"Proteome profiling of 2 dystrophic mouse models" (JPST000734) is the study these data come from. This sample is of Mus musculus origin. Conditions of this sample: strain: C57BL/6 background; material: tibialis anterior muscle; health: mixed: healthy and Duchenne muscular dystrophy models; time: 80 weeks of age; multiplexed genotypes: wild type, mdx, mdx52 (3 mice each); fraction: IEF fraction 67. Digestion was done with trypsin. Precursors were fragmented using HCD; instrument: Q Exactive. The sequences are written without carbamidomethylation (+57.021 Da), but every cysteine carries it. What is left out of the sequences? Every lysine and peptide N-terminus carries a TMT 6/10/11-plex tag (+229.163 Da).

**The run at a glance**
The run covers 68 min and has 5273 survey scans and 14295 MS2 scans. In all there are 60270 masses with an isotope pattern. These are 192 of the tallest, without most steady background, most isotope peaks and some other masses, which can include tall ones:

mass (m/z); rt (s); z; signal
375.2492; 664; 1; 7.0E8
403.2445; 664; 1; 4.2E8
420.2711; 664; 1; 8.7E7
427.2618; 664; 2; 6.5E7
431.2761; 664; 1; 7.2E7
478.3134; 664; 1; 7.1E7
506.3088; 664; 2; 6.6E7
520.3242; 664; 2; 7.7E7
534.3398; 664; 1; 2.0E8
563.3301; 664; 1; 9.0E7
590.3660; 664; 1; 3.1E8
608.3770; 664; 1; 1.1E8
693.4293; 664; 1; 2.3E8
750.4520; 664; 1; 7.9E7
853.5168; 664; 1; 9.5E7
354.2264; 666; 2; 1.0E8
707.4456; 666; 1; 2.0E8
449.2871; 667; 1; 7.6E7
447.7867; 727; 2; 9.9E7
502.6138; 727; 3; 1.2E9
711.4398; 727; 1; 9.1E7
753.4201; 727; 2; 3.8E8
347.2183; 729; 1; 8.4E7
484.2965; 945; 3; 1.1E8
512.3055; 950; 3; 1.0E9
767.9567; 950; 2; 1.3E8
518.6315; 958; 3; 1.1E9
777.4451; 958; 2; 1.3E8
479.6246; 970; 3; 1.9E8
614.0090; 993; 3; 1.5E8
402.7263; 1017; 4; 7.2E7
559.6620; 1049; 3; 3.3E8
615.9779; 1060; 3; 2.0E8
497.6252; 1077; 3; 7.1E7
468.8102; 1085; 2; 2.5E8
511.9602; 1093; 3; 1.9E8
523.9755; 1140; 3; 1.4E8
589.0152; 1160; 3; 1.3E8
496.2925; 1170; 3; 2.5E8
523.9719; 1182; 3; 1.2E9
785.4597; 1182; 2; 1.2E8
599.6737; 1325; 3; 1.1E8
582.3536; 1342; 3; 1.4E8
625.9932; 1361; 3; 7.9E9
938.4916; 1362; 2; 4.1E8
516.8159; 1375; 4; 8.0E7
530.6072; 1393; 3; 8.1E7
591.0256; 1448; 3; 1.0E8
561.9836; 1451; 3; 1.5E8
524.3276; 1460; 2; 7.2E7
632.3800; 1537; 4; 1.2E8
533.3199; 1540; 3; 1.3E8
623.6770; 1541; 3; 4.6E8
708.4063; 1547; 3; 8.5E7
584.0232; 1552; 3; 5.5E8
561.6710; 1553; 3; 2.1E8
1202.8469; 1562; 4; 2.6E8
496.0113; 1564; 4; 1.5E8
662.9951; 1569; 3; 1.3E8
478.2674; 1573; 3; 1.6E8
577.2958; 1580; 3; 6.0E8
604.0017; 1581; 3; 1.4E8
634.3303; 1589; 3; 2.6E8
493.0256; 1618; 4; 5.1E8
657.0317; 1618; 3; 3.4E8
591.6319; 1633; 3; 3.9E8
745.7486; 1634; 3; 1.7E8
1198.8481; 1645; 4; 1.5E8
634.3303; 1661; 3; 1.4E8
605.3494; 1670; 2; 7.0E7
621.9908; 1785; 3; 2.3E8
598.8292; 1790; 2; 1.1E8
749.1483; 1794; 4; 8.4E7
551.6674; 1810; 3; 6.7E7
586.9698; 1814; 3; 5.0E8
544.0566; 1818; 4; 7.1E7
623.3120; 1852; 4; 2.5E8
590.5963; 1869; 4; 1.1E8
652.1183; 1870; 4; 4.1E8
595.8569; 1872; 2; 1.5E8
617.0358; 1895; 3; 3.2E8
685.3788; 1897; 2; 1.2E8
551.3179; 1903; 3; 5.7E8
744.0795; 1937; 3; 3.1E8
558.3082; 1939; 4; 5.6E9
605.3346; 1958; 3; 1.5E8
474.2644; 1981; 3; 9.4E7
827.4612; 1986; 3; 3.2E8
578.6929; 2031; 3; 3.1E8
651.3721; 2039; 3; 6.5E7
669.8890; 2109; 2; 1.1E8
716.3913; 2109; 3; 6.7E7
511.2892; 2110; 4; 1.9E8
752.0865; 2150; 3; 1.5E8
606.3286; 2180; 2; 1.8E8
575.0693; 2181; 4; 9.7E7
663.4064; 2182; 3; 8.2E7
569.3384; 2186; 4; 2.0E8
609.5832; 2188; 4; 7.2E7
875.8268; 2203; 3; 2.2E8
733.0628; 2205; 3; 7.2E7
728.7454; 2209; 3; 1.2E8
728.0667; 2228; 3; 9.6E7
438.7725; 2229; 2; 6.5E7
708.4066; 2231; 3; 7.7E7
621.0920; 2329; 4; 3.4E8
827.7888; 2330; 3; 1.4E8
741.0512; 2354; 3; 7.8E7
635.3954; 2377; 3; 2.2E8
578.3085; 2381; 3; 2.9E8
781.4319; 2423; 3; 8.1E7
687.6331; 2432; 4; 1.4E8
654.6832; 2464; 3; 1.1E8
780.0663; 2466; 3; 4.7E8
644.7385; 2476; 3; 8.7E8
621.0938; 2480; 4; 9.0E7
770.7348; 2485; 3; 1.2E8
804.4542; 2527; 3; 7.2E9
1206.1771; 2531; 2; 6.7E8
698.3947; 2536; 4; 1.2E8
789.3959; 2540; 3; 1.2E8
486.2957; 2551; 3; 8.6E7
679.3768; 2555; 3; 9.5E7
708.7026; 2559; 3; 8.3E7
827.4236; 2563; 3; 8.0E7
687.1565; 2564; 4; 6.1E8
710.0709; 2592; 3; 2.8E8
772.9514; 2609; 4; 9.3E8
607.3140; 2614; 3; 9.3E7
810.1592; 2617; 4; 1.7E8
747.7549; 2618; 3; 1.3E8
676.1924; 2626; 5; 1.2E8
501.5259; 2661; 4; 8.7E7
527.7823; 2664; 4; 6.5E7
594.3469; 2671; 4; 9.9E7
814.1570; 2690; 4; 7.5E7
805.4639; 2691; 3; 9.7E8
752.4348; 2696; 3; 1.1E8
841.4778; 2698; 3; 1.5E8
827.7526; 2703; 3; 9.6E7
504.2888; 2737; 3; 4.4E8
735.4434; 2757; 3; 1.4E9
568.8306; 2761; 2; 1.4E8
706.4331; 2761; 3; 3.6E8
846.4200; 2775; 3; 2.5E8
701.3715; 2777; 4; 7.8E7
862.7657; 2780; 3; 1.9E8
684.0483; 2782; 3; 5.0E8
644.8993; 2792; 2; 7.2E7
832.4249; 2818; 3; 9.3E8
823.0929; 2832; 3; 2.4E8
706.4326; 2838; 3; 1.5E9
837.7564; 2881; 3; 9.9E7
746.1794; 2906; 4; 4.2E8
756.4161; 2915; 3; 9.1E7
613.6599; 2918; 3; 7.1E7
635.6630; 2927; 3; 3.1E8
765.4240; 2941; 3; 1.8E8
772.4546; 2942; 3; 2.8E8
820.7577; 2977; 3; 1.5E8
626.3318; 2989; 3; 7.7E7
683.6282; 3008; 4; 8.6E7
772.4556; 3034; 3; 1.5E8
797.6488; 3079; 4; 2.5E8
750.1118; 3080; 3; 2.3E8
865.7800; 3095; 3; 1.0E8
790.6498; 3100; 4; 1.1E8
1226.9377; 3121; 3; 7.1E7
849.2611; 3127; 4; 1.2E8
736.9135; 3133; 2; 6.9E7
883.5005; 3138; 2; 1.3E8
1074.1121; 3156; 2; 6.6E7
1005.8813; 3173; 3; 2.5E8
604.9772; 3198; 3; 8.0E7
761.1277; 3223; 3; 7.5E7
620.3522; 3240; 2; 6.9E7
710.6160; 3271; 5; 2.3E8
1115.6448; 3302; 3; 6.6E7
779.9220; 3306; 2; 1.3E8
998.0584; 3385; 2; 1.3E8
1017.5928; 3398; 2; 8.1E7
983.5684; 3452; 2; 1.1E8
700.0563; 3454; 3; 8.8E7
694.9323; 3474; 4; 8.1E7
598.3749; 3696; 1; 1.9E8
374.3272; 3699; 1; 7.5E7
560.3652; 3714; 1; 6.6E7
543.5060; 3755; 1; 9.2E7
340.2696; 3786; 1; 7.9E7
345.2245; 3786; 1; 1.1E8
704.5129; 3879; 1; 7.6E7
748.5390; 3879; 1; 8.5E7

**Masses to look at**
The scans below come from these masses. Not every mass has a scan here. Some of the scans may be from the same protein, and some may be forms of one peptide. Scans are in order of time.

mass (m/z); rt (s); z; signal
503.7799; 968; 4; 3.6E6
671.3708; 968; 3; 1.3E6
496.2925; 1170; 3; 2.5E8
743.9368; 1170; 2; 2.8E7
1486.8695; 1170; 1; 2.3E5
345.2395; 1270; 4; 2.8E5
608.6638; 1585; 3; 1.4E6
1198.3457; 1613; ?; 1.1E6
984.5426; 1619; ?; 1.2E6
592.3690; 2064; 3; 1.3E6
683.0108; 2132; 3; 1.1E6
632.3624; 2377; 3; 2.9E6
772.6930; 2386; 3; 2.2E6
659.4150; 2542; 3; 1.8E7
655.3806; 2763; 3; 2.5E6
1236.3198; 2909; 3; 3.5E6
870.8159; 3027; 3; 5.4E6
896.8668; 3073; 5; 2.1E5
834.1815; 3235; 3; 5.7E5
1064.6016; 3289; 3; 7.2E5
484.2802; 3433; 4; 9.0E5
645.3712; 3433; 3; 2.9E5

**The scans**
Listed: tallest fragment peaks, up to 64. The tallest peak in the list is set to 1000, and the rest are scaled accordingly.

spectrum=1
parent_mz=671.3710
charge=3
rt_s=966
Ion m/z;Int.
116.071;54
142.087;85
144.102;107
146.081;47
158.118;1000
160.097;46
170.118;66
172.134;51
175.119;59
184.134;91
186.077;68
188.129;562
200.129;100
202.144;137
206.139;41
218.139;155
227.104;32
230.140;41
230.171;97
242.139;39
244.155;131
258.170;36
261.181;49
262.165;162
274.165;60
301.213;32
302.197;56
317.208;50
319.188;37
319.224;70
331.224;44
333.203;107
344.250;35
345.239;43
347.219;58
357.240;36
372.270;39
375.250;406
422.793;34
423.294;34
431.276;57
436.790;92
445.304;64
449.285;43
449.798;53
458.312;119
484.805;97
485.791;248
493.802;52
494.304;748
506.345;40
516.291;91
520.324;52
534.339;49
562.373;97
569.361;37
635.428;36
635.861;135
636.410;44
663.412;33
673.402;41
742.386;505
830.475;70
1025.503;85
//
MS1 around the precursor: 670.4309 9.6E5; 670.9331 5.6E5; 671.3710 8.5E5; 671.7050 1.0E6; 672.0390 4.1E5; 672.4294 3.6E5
First choice: RKEDPADPEVNQR
Conf.: 95%
Fragment ions:
m/z 175.119: y1
m/z 230.171: tag ion
m/z 372.270: b2^2
m/z 436.790: b3^2
m/z 485.791: b4-NH3^2
m/z 494.304: b4^2
m/z 516.291: y4
m/z 635.861: b7^2
m/z 742.386: y6
m/z 1025.503: y9

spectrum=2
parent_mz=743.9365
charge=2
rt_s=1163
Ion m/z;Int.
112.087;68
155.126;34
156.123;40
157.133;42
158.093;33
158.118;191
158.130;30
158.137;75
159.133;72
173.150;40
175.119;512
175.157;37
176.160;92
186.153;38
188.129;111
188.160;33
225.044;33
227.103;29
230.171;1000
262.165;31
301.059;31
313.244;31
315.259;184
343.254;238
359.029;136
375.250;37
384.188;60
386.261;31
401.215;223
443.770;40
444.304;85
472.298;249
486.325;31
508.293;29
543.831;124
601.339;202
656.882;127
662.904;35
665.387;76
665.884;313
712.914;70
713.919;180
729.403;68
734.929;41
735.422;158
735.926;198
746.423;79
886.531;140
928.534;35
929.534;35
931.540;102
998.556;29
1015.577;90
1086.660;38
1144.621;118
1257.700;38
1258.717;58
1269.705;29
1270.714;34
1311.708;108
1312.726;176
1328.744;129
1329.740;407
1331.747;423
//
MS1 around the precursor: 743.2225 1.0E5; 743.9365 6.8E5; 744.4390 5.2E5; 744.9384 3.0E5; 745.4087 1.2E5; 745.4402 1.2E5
First choice: LEEQKPER
Conf.: 99%
Fragment ions:
m/z 112.087: immonium R-NH3
m/z 158.093: y1-NH3
m/z 175.119: y1
m/z 230.171: tag ion
m/z 315.259: a1
m/z 343.254: b1
m/z 384.188: y3-NH3
m/z 401.215: y3
m/z 443.770: y5^2
m/z 444.304: a2
m/z 472.298: b2
m/z 508.293: y6^2
m/z 543.831: b5^2
m/z 601.339: b3
m/z 656.882: b7^2
m/z 729.403: b4
m/z 734.929: parent-H2O^2
m/z 735.422: parent-NH3^2
m/z 735.926: parent-NH3^2+i
m/z 886.531: y5
m/z 998.556: y6-NH3
m/z 1015.577: y6
m/z 1086.660: b5
m/z 1144.621: y7

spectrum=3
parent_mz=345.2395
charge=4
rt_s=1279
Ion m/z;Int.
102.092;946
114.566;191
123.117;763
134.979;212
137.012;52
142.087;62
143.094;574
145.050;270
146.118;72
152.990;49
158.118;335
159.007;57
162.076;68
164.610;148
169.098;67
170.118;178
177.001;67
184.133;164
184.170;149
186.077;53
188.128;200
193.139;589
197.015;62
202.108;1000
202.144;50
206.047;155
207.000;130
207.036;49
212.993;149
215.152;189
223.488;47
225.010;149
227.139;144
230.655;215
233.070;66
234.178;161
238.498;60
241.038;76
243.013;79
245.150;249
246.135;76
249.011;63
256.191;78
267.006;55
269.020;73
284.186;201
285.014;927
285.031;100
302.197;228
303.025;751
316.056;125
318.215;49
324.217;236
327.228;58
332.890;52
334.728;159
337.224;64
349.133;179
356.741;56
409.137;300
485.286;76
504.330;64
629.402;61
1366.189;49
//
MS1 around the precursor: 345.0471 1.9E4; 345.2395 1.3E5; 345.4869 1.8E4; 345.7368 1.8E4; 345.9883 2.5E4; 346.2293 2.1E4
First choice: unidentified

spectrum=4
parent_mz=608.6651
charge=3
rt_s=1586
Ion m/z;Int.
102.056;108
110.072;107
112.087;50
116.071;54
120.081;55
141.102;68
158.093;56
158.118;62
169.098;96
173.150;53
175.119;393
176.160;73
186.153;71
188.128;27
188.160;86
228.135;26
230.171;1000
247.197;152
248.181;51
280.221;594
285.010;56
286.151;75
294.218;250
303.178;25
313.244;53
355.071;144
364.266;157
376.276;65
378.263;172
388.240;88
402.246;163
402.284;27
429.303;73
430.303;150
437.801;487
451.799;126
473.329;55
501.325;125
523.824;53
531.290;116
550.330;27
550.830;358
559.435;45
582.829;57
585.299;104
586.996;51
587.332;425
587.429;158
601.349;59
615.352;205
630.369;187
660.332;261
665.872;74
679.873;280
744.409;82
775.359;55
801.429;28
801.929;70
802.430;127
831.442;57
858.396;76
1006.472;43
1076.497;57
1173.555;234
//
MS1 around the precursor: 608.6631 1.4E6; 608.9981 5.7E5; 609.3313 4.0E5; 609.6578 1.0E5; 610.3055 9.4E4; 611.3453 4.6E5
First choice: KPAFM[Oxidation]DEEVQR
Conf.: 99%
Fragment ions:
m/z 102.056: immonium E
m/z 112.087: immonium R-NH3
m/z 120.081: immonium F
m/z 158.093: y1-NH3
m/z 175.119: y1
m/z 230.171: tag ion
m/z 286.151: y2-NH3
m/z 294.218: b1^2
m/z 303.178: y2
m/z 378.263: b3^2
m/z 402.246: y3
m/z 451.799: b4^2
m/z 531.290: y4
m/z 559.435: a1
m/z 582.829: b6^2
m/z 587.332: parent-CH4SO^3
m/z 587.429: b1
m/z 660.332: y5
m/z 775.359: y6
m/z 858.396: y7-CH4SO
m/z 1076.497: y9-CH4SO
m/z 1173.555: y10-CH4SO

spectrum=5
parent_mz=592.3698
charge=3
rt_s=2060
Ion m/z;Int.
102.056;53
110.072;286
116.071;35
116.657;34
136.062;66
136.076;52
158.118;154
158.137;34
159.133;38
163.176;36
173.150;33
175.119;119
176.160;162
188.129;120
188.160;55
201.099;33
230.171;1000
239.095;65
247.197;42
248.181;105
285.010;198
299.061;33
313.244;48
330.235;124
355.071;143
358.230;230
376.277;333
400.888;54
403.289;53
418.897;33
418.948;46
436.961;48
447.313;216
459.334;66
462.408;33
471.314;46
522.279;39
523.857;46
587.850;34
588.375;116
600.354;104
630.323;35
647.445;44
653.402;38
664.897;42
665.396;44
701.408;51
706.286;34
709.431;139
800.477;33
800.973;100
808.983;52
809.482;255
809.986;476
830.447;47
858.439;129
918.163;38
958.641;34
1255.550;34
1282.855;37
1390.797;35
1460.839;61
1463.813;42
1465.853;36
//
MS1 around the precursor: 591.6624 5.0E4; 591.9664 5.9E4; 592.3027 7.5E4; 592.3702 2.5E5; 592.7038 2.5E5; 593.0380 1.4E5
First choice: QLEEEIKAK
Conf.: 99%
Fragment ions:
m/z 102.056: immonium E
m/z 230.171: tag ion
m/z 330.235: a1
m/z 358.230: b1
m/z 376.277: y1
m/z 447.313: y2
m/z 459.334: y4^2
m/z 471.314: b2
m/z 523.857: y5^2
m/z 588.375: y6^2
m/z 600.354: b3
m/z 664.897: b7^2
m/z 665.396: b7^2+i
m/z 709.431: y8^2
m/z 830.447: a5
m/z 858.439: b5

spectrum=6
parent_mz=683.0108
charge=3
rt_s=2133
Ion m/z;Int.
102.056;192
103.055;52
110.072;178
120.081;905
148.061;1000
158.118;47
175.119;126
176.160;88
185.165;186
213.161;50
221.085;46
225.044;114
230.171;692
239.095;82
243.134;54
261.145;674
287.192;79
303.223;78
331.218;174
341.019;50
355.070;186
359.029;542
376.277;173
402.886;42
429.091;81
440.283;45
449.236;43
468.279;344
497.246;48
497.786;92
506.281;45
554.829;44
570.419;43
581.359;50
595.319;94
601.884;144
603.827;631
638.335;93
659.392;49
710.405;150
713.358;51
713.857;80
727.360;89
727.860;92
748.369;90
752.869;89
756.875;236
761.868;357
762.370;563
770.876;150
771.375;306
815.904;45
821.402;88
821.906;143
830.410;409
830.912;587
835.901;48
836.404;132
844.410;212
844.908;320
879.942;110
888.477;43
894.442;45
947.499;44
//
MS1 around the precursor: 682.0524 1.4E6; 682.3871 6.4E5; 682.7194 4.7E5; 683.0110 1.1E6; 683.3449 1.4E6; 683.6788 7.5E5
First choice: THIEQRPDCSSFVIE
Conf.: 99%
Fragment ions:
m/z 102.056: immonium E
m/z 110.072: immonium H
m/z 120.081: immonium F
m/z 148.061: y1
m/z 185.165: int VI-CO
m/z 213.161: int VI
m/z 230.171: tag ion
m/z 243.134: y2-H2O
m/z 261.145: y2
m/z 303.223: a1
m/z 331.218: b1
m/z 440.283: a2
m/z 468.279: b2
m/z 497.246: int QRPD
m/z 497.786: b6^2
m/z 581.359: b3
m/z 595.319: b8-NH3^2
m/z 603.827: b8^2
m/z 710.405: b4
m/z 727.360: b10^2
m/z 727.860: b10^2+i
m/z 761.868: b11-H2O^2
m/z 762.370: b11-H2O^2+i
m/z 770.876: b11^2
m/z 835.901: b12-NH3^2
m/z 844.410: b12^2
m/z 844.908: b12^2+i

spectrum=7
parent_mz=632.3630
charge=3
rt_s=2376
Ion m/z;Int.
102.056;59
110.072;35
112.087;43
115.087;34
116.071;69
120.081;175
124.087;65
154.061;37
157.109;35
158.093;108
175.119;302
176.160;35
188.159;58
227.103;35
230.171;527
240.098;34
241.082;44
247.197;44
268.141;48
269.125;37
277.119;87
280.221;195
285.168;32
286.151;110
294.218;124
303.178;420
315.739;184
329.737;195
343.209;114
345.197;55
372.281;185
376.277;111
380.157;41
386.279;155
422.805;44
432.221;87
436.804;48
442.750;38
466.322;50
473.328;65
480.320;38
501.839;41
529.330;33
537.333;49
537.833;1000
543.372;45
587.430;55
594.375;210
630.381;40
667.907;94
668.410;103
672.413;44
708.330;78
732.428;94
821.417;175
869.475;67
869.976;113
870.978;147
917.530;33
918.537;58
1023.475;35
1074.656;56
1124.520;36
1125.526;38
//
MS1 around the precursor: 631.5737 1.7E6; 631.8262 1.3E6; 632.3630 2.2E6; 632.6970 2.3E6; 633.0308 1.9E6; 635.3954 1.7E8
First choice: KALTSDIFEEQR
Conf.: 99%
Fragment ions:
m/z 102.056: immonium E
m/z 112.087: immonium R-NH3
m/z 120.081: immonium F
m/z 157.109: y1-H2O
m/z 158.093: y1-NH3
m/z 175.119: y1
m/z 230.171: tag ion
m/z 277.119: int FE
m/z 285.168: y2-H2O
m/z 286.151: y2-NH3
m/z 294.218: b1^2
m/z 303.178: y2
m/z 329.737: b2^2
m/z 386.279: b3^2
m/z 432.221: y3
m/z 436.804: b4^2
m/z 480.320: b5^2
m/z 537.833: b6^2
m/z 587.430: b1
m/z 594.375: b7^2
m/z 667.907: b8^2
m/z 668.410: b8^2+i
m/z 708.330: y5
m/z 732.428: b9^2
m/z 821.417: y6
m/z 1023.475: y8
m/z 1074.656: b6
m/z 1124.520: y9
m/z 1125.526: y9+i

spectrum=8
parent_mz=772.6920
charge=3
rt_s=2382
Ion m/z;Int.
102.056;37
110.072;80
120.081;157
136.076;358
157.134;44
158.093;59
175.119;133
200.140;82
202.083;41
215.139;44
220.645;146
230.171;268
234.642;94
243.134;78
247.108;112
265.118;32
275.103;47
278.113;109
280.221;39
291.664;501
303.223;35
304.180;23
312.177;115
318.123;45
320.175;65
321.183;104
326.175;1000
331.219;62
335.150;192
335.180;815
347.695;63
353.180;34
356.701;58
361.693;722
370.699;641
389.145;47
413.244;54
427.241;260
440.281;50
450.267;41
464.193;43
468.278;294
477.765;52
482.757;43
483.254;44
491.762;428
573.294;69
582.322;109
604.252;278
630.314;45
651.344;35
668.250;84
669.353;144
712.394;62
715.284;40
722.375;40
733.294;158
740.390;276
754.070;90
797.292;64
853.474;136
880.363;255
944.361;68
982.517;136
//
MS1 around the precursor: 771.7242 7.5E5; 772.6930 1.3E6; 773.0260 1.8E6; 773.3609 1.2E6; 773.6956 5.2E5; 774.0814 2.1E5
First choice: THNSALEYNIFEGM[Oxidation]ECR
Conf.: 99%
Fragment ions:
m/z 102.056: immonium E
m/z 110.072: immonium H
m/z 120.081: immonium F
m/z 136.076: immonium Y
m/z 158.093: y1-NH3
m/z 175.119: y1
m/z 202.083: int NS
m/z 215.139: int LE-CO
m/z 230.171: tag ion
m/z 234.642: b2^2
m/z 243.134: int LE
m/z 278.113: int YN
m/z 291.664: b3^2
m/z 303.223: a1
m/z 318.123: y2-NH3
m/z 326.175: b4-H2O^2
m/z 331.219: b1
m/z 335.150: y2
m/z 335.180: b4^2
m/z 361.693: b5-H2O^2
m/z 370.699: b5^2
m/z 427.241: b6^2
m/z 440.281: a2
m/z 450.267: b2-H2O
m/z 464.193: y3
m/z 468.278: b2
m/z 482.757: b7-H2O^2
m/z 483.254: b7-NH3^2
m/z 491.762: b7^2
m/z 573.294: b8^2
m/z 582.322: b3
m/z 604.252: y5-CH4SO
m/z 630.314: b9^2
m/z 651.344: b4-H2O
m/z 668.250: y5
m/z 669.353: b4
m/z 712.394: a5
m/z 722.375: b5-H2O
m/z 733.294: y6-CH4SO
m/z 740.390: b5
m/z 797.292: y6
m/z 853.474: b6
m/z 880.363: y7-CH4SO
m/z 944.361: y7
m/z 982.517: b7

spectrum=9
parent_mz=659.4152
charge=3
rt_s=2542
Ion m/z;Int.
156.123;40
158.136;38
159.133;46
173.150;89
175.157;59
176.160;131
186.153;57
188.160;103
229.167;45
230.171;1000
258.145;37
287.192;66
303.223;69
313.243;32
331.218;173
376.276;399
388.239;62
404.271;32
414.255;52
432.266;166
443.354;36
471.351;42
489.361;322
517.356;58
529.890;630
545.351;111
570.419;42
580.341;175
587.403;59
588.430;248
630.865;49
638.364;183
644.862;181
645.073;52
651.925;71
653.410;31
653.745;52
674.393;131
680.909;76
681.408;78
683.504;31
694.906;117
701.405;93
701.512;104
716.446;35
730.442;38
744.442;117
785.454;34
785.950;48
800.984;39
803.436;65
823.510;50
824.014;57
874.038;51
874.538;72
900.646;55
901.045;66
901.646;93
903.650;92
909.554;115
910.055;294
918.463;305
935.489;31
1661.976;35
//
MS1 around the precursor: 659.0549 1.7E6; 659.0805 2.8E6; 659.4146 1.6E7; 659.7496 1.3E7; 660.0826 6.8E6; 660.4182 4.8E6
First choice: TTIEEDKIVLK
Conf.: 99%
Fragment ions:
m/z 230.171: tag ion
m/z 303.223: a1
m/z 331.218: b1
m/z 376.276: y1
m/z 404.271: a2
m/z 414.255: b2-H2O
m/z 432.266: b2
m/z 471.351: y2-H2O
m/z 489.361: y2
m/z 517.356: a3
m/z 529.890: y5^2
m/z 545.351: b3
m/z 570.419: y3-H2O
m/z 587.403: y6^2
m/z 588.430: y3
m/z 638.364: b7^2
m/z 651.925: y7^2
m/z 653.410: parent-H2O^3
m/z 653.745: parent-H2O^3+i
m/z 674.393: b4
m/z 683.504: y4-H2O
m/z 694.906: b8^2
m/z 701.512: y4
m/z 716.446: y8^2
m/z 744.442: b9^2
m/z 800.984: b10^2
m/z 803.436: b5
m/z 823.510: y10^2
m/z 824.014: y10^2+i
m/z 918.463: b6

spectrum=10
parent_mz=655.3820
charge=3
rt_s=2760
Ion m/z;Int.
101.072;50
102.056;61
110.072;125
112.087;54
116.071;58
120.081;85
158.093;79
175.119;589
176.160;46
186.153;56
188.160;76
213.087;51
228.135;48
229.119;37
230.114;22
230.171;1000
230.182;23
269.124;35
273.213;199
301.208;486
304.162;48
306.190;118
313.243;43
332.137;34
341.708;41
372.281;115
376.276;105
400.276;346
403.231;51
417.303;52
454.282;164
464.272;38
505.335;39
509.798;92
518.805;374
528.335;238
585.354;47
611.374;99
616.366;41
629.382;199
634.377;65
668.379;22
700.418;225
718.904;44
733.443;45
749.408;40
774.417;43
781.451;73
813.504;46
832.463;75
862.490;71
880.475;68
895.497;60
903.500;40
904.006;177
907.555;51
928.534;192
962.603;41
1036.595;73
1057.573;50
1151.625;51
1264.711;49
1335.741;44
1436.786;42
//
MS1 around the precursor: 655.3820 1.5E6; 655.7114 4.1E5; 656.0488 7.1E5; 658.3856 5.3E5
First choice: AVQTALDEFKVER
Conf.: 99%
Fragment ions:
m/z 101.072: immonium Q
m/z 102.056: immonium E
m/z 112.087: immonium R-NH3
m/z 120.081: immonium F
m/z 158.093: y1-NH3
m/z 175.119: y1
m/z 228.135: int VQ
m/z 229.119: int LD
m/z 230.114: int QT
m/z 230.171: tag ion
m/z 273.213: a1
m/z 301.208: b1
m/z 304.162: y2
m/z 372.281: a2
m/z 400.276: b2
m/z 403.231: y3
m/z 454.282: y5^2
m/z 505.335: int FK
m/z 509.798: y6-H2O^2
m/z 518.805: y6^2
m/z 528.335: b3
m/z 611.374: b4-H2O
m/z 616.366: int EFK-H2O
m/z 629.382: b4
m/z 634.377: int EFK
m/z 668.379: y9^2
m/z 700.418: b5
m/z 718.904: y10^2
m/z 733.443: int EFKV
m/z 749.408: int DEFK
m/z 774.417: y11-NH3^2
m/z 781.451: b10^2
m/z 813.504: b6
m/z 832.463: y12^2
m/z 907.555: y5
m/z 928.534: b7
m/z 1036.595: y6
m/z 1057.573: b8
m/z 1151.625: y7
m/z 1264.711: y8
m/z 1335.741: y9
m/z 1436.786: y10

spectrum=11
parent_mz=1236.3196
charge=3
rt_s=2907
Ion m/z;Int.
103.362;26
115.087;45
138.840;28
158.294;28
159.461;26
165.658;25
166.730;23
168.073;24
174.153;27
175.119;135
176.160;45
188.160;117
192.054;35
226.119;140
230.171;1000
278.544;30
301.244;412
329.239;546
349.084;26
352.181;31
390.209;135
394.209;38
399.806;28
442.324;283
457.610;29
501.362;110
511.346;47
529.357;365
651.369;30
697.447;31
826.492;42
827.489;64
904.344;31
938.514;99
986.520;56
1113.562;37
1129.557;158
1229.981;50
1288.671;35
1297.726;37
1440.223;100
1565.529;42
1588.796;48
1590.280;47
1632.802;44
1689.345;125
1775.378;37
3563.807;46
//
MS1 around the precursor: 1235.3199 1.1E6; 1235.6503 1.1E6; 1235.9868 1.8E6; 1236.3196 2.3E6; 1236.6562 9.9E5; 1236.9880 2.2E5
First choice: VLSPAECPQLRPPGAAVATTSLEGPQLSQESQR selected as M+3
Conf.: 55%
Runners-up: VLSPAECPQ[Deamidated]LRPPGAAVATTSLEGPQLSQESQR selected as M+2 (prob. 35%)
A deamidated peptide is hard to tell from a heavier isotope of the unmodified one.
Fragment ions, taking the likeliest candidate:
m/z 175.119: y1
m/z 226.119: int PQ
m/z 230.171: tag ion
m/z 301.244: a1
m/z 329.239: b1
m/z 390.209: y3
m/z 394.209: int PPGAA
m/z 442.324: b2
m/z 501.362: a3
m/z 511.346: b3-H2O
m/z 529.357: b3
m/z 697.447: b5
m/z 826.492: b6
m/z 827.489: b6+i
m/z 986.520: b7
m/z 1129.557: y10

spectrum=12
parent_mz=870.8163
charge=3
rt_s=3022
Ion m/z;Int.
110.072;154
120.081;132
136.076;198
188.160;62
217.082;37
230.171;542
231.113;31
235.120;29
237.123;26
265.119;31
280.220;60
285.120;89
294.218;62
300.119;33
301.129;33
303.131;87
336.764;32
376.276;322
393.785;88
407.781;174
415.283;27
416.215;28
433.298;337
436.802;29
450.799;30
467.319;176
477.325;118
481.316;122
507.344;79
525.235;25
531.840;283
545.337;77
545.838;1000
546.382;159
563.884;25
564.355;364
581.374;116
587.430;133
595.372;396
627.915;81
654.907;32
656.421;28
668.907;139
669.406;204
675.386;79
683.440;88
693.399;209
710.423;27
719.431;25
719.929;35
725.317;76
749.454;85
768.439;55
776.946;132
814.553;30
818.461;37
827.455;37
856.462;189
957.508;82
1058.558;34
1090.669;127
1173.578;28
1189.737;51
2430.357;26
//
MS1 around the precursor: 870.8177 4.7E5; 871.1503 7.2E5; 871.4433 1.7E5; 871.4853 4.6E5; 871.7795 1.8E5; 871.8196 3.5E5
First choice: KINFEVFTDTTYESTK
Conf.: 99%
Fragment ions:
m/z 120.081: immonium F
m/z 136.076: immonium Y
m/z 217.082: int TD
m/z 230.171: tag ion
m/z 237.123: int TY-CO
m/z 265.119: int TY
m/z 294.218: b1^2
m/z 376.276: y1
m/z 407.781: b3^2
m/z 477.325: y2
m/z 481.316: b4^2
m/z 545.838: b5^2
m/z 564.355: y3
m/z 587.430: b1
m/z 595.372: b6^2
m/z 668.907: b7^2
m/z 669.406: b7^2+i
m/z 675.386: y4-H2O
m/z 693.399: y4
m/z 710.423: b8-H2O^2
m/z 719.431: b8^2
m/z 719.929: b8^2+i
m/z 776.946: b9^2
m/z 814.553: b3
m/z 818.461: b10-H2O^2
m/z 856.462: y5
m/z 957.508: y6
m/z 1058.558: y7
m/z 1090.669: b5
m/z 1173.578: y8
m/z 1189.737: b6

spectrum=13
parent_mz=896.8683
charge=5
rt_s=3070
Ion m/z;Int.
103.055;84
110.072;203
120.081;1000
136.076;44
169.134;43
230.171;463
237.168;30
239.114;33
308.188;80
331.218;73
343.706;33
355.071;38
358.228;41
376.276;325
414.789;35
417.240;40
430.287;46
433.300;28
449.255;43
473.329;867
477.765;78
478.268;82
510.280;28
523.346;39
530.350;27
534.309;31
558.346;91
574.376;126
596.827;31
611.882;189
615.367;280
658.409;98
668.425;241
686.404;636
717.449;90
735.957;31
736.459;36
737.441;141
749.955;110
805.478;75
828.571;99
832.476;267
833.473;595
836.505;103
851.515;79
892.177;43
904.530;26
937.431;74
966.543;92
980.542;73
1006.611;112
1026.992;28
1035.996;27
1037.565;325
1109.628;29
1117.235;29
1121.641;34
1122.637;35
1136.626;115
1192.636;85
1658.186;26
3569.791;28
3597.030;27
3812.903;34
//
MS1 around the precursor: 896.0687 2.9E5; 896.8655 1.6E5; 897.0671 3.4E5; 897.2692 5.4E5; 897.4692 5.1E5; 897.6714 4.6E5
First choice: TVQGAFFGVPVYKDHENCISGEDITHNGIVYTPK
Conf.: 90%
Fragment ions:
m/z 110.072: immonium H
m/z 120.081: immonium F
m/z 136.076: immonium Y
m/z 230.171: tag ion
m/z 237.168: y2^2
m/z 239.114: int TH
m/z 331.218: b1
m/z 376.276: y1
m/z 430.287: b2
m/z 473.329: y2
m/z 530.350: a3
m/z 558.346: b3
m/z 574.376: y3
m/z 615.367: b4
m/z 658.409: a5
m/z 686.404: b5
m/z 717.449: int PVYK
m/z 737.441: y4
m/z 805.478: a6
m/z 832.476: int PVYKD
m/z 833.473: b6
m/z 836.505: y5
m/z 980.542: b7
m/z 1006.611: y7
m/z 1037.565: b8
m/z 1136.626: b9

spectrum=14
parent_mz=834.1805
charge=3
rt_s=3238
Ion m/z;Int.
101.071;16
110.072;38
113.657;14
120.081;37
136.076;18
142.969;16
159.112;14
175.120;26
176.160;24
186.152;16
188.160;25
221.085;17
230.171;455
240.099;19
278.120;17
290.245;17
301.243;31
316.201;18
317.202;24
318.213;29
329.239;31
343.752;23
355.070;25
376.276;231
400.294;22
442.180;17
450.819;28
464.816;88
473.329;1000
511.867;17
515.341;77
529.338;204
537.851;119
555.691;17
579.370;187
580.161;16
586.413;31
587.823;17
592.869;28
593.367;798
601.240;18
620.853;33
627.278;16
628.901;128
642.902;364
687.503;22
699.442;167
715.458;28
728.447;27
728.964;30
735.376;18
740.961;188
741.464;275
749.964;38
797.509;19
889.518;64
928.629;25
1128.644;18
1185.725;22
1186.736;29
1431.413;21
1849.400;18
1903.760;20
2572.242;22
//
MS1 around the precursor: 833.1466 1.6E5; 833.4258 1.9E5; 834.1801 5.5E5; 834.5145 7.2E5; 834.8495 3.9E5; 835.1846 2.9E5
First choice: VKLEEQVLTISSEIPK
Conf.: 99%
Fragment ions:
m/z 101.071: immonium Q
m/z 230.171: tag ion
m/z 301.243: a1
m/z 329.239: b1
m/z 343.752: b2^2
m/z 376.276: y1
m/z 400.294: b3^2
m/z 464.816: b4^2
m/z 473.329: y2
m/z 529.338: b5^2
m/z 586.413: y3
m/z 593.367: b6^2
m/z 642.902: b7^2
m/z 699.442: b8^2
m/z 715.458: y4
m/z 740.961: b9-H2O^2
m/z 741.464: b9-H2O^2+i
m/z 749.964: b9^2
m/z 797.509: b10-H2O^2
m/z 889.518: y6
m/z 928.629: b4
m/z 1185.725: b6
m/z 1186.736: b6+i

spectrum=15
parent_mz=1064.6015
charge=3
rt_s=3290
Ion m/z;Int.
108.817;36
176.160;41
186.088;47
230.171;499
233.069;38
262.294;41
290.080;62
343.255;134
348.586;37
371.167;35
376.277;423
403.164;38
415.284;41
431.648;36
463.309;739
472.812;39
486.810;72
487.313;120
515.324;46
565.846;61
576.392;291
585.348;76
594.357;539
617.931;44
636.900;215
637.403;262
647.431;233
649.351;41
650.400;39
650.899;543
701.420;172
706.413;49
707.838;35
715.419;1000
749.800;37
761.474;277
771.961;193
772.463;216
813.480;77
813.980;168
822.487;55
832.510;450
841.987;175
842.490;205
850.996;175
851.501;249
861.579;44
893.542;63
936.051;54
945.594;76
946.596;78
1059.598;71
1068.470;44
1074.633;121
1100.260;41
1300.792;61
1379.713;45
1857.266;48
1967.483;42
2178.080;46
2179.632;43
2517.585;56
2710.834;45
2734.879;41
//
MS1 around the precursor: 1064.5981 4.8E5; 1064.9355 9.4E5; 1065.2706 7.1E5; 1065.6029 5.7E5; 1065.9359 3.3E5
First choice: IKEE[Methyl]GTGIELTGIGSCEIANALSK
Conf.: 75%
Runners-up: IKE[Methyl]EGTGIELTGIGSCEIANALSK (prob. 15%)
Same sequence; the site is what is uncertain.
Fragment ions, taking the likeliest candidate:
m/z 186.088: int AN
m/z 230.171: tag ion
m/z 290.080: int CE
m/z 343.255: b1
m/z 376.277: y1
m/z 403.164: int CEI
m/z 415.284: b3^2
m/z 463.309: y2
m/z 486.810: b4^2
m/z 515.324: b5^2
m/z 565.846: b6^2
m/z 576.392: y3
m/z 585.348: b7-H2O^2
m/z 594.357: b7^2
m/z 647.431: y4
m/z 650.899: b8^2
m/z 706.413: b9-H2O^2
m/z 715.419: b9^2
m/z 761.474: y5
m/z 771.961: b10^2
m/z 772.463: b10^2+i
m/z 813.480: b11-H2O^2
m/z 813.980: b11-NH3^2
m/z 822.487: b11^2
m/z 832.510: y6
m/z 841.987: b12-H2O^2
m/z 842.490: b12-NH3^2
m/z 850.996: b12^2
m/z 851.501: b12^2+i
m/z 936.051: b14^2
m/z 945.594: y7
m/z 946.596: y7+i
m/z 1074.633: y8
m/z 1300.792: b8

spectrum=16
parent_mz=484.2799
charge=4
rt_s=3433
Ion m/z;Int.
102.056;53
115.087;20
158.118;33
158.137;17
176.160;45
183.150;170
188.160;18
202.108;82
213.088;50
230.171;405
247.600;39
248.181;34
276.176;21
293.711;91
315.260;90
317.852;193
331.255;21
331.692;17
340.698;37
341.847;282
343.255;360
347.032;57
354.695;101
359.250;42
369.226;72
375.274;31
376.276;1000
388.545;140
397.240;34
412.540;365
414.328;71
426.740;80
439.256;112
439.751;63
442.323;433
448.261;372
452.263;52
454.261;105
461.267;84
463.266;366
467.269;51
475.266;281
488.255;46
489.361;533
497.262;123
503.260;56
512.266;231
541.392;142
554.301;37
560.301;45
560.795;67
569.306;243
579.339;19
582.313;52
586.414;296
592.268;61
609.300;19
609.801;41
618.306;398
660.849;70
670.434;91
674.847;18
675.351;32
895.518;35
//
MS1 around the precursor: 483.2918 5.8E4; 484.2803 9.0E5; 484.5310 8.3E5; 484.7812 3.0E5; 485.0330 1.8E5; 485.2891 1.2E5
First choice: LVVEISDPDLPLK + a calcium ion in place of two protons (+37.947 Da) (site open)
Conf.: 90%
Fragment ions:
m/z 102.056: immonium E
m/z 213.088: int DP
m/z 230.171: tag ion
m/z 293.711: y3^2
m/z 315.260: a1
m/z 343.255: b1
m/z 359.250: y1-NH3
m/z 376.276: y1
m/z 414.328: a2
m/z 426.740: y5^2
m/z 442.323: b2
m/z 475.266: y6^2
m/z 489.361: y2
m/z 541.392: b3
m/z 586.414: y3
m/z 670.434: b4

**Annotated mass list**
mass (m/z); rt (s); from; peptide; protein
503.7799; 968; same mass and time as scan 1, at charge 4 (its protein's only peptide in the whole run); RKEDPADPEVNQR; Kank2 (rests on one peptide)
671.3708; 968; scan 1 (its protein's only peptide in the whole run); RKEDPADPEVNQR; Kank2 (rests on one peptide)
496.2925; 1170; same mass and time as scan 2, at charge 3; LEEQKPER; Tpt1
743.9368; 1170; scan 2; LEEQKPER; Tpt1
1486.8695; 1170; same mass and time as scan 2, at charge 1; LEEQKPER; Tpt1
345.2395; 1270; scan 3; not assigned; -
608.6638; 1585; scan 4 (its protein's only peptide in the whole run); KPAFM[Oxidation]DEEVQR; Mrps22 (rests on one peptide)
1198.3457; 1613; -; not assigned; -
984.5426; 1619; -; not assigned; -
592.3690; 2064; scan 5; QLEEEIKAK; Myh1
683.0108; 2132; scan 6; THIEQRPDCSSFVIE; Mybpc2
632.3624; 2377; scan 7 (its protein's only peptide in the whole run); KALTSDIFEEQR; Nqo2 (rests on one peptide)
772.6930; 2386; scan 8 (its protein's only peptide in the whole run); THNSALEYNIFEGM[Oxidation]ECR; Dpysl2 (rests on one peptide)
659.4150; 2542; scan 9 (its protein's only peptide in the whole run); TTIEEDKIVLK; Setd3 (rests on one peptide)
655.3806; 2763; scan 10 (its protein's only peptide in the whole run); AVQTALDEFKVER; Rb1cc1 (rests on one peptide)
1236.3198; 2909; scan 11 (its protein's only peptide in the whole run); VLSPAECPQLRPPGAAVATTSLEGPQLSQESQR selected as M+3 (uncertain); Kank2 (rests on one peptide)
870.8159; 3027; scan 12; KINFEVFTDTTYESTK; Mybpc2
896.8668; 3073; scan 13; TVQGAFFGVPVYKDHENCISGEDITHNGIVYTPK; Pzp
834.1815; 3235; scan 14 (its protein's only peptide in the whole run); VKLEEQVLTISSEIPK; Rint1 (rests on one peptide)
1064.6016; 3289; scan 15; IKEE[Methyl]GTGIELTGIGSCEIANALSK (site uncertain); Pzp
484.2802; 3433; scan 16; LVVEISDPDLPLK and a calcium ion in place of two protons (+37.947 Da), position not fixed by the fragments; Mybpc2
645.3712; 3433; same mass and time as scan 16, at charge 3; LVVEISDPDLPLK and a calcium ion in place of two protons (+37.947 Da), position not fixed by the fragments; Mybpc2

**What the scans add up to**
- Scans 1 and 11: 2 peptides of KN motif and ankyrin repeat domain-containing protein 2 (Kank2, Q8BX02). These scans cover residues 478-490 and 530-562 of its 843 residues.
- Scans 6, 12 and 16: 3 peptides of Myosin-binding protein C, fast-type (Mybpc2, Q5XKE0). These scans cover residues 271-283, 587-601 and 682-697 of its 1136 residues.
- Scans 13 and 15: 2 peptides of Pregnancy zone protein (Pzp, Q61838). These scans cover residues 325-348 and 625-658 of its 1495 residues.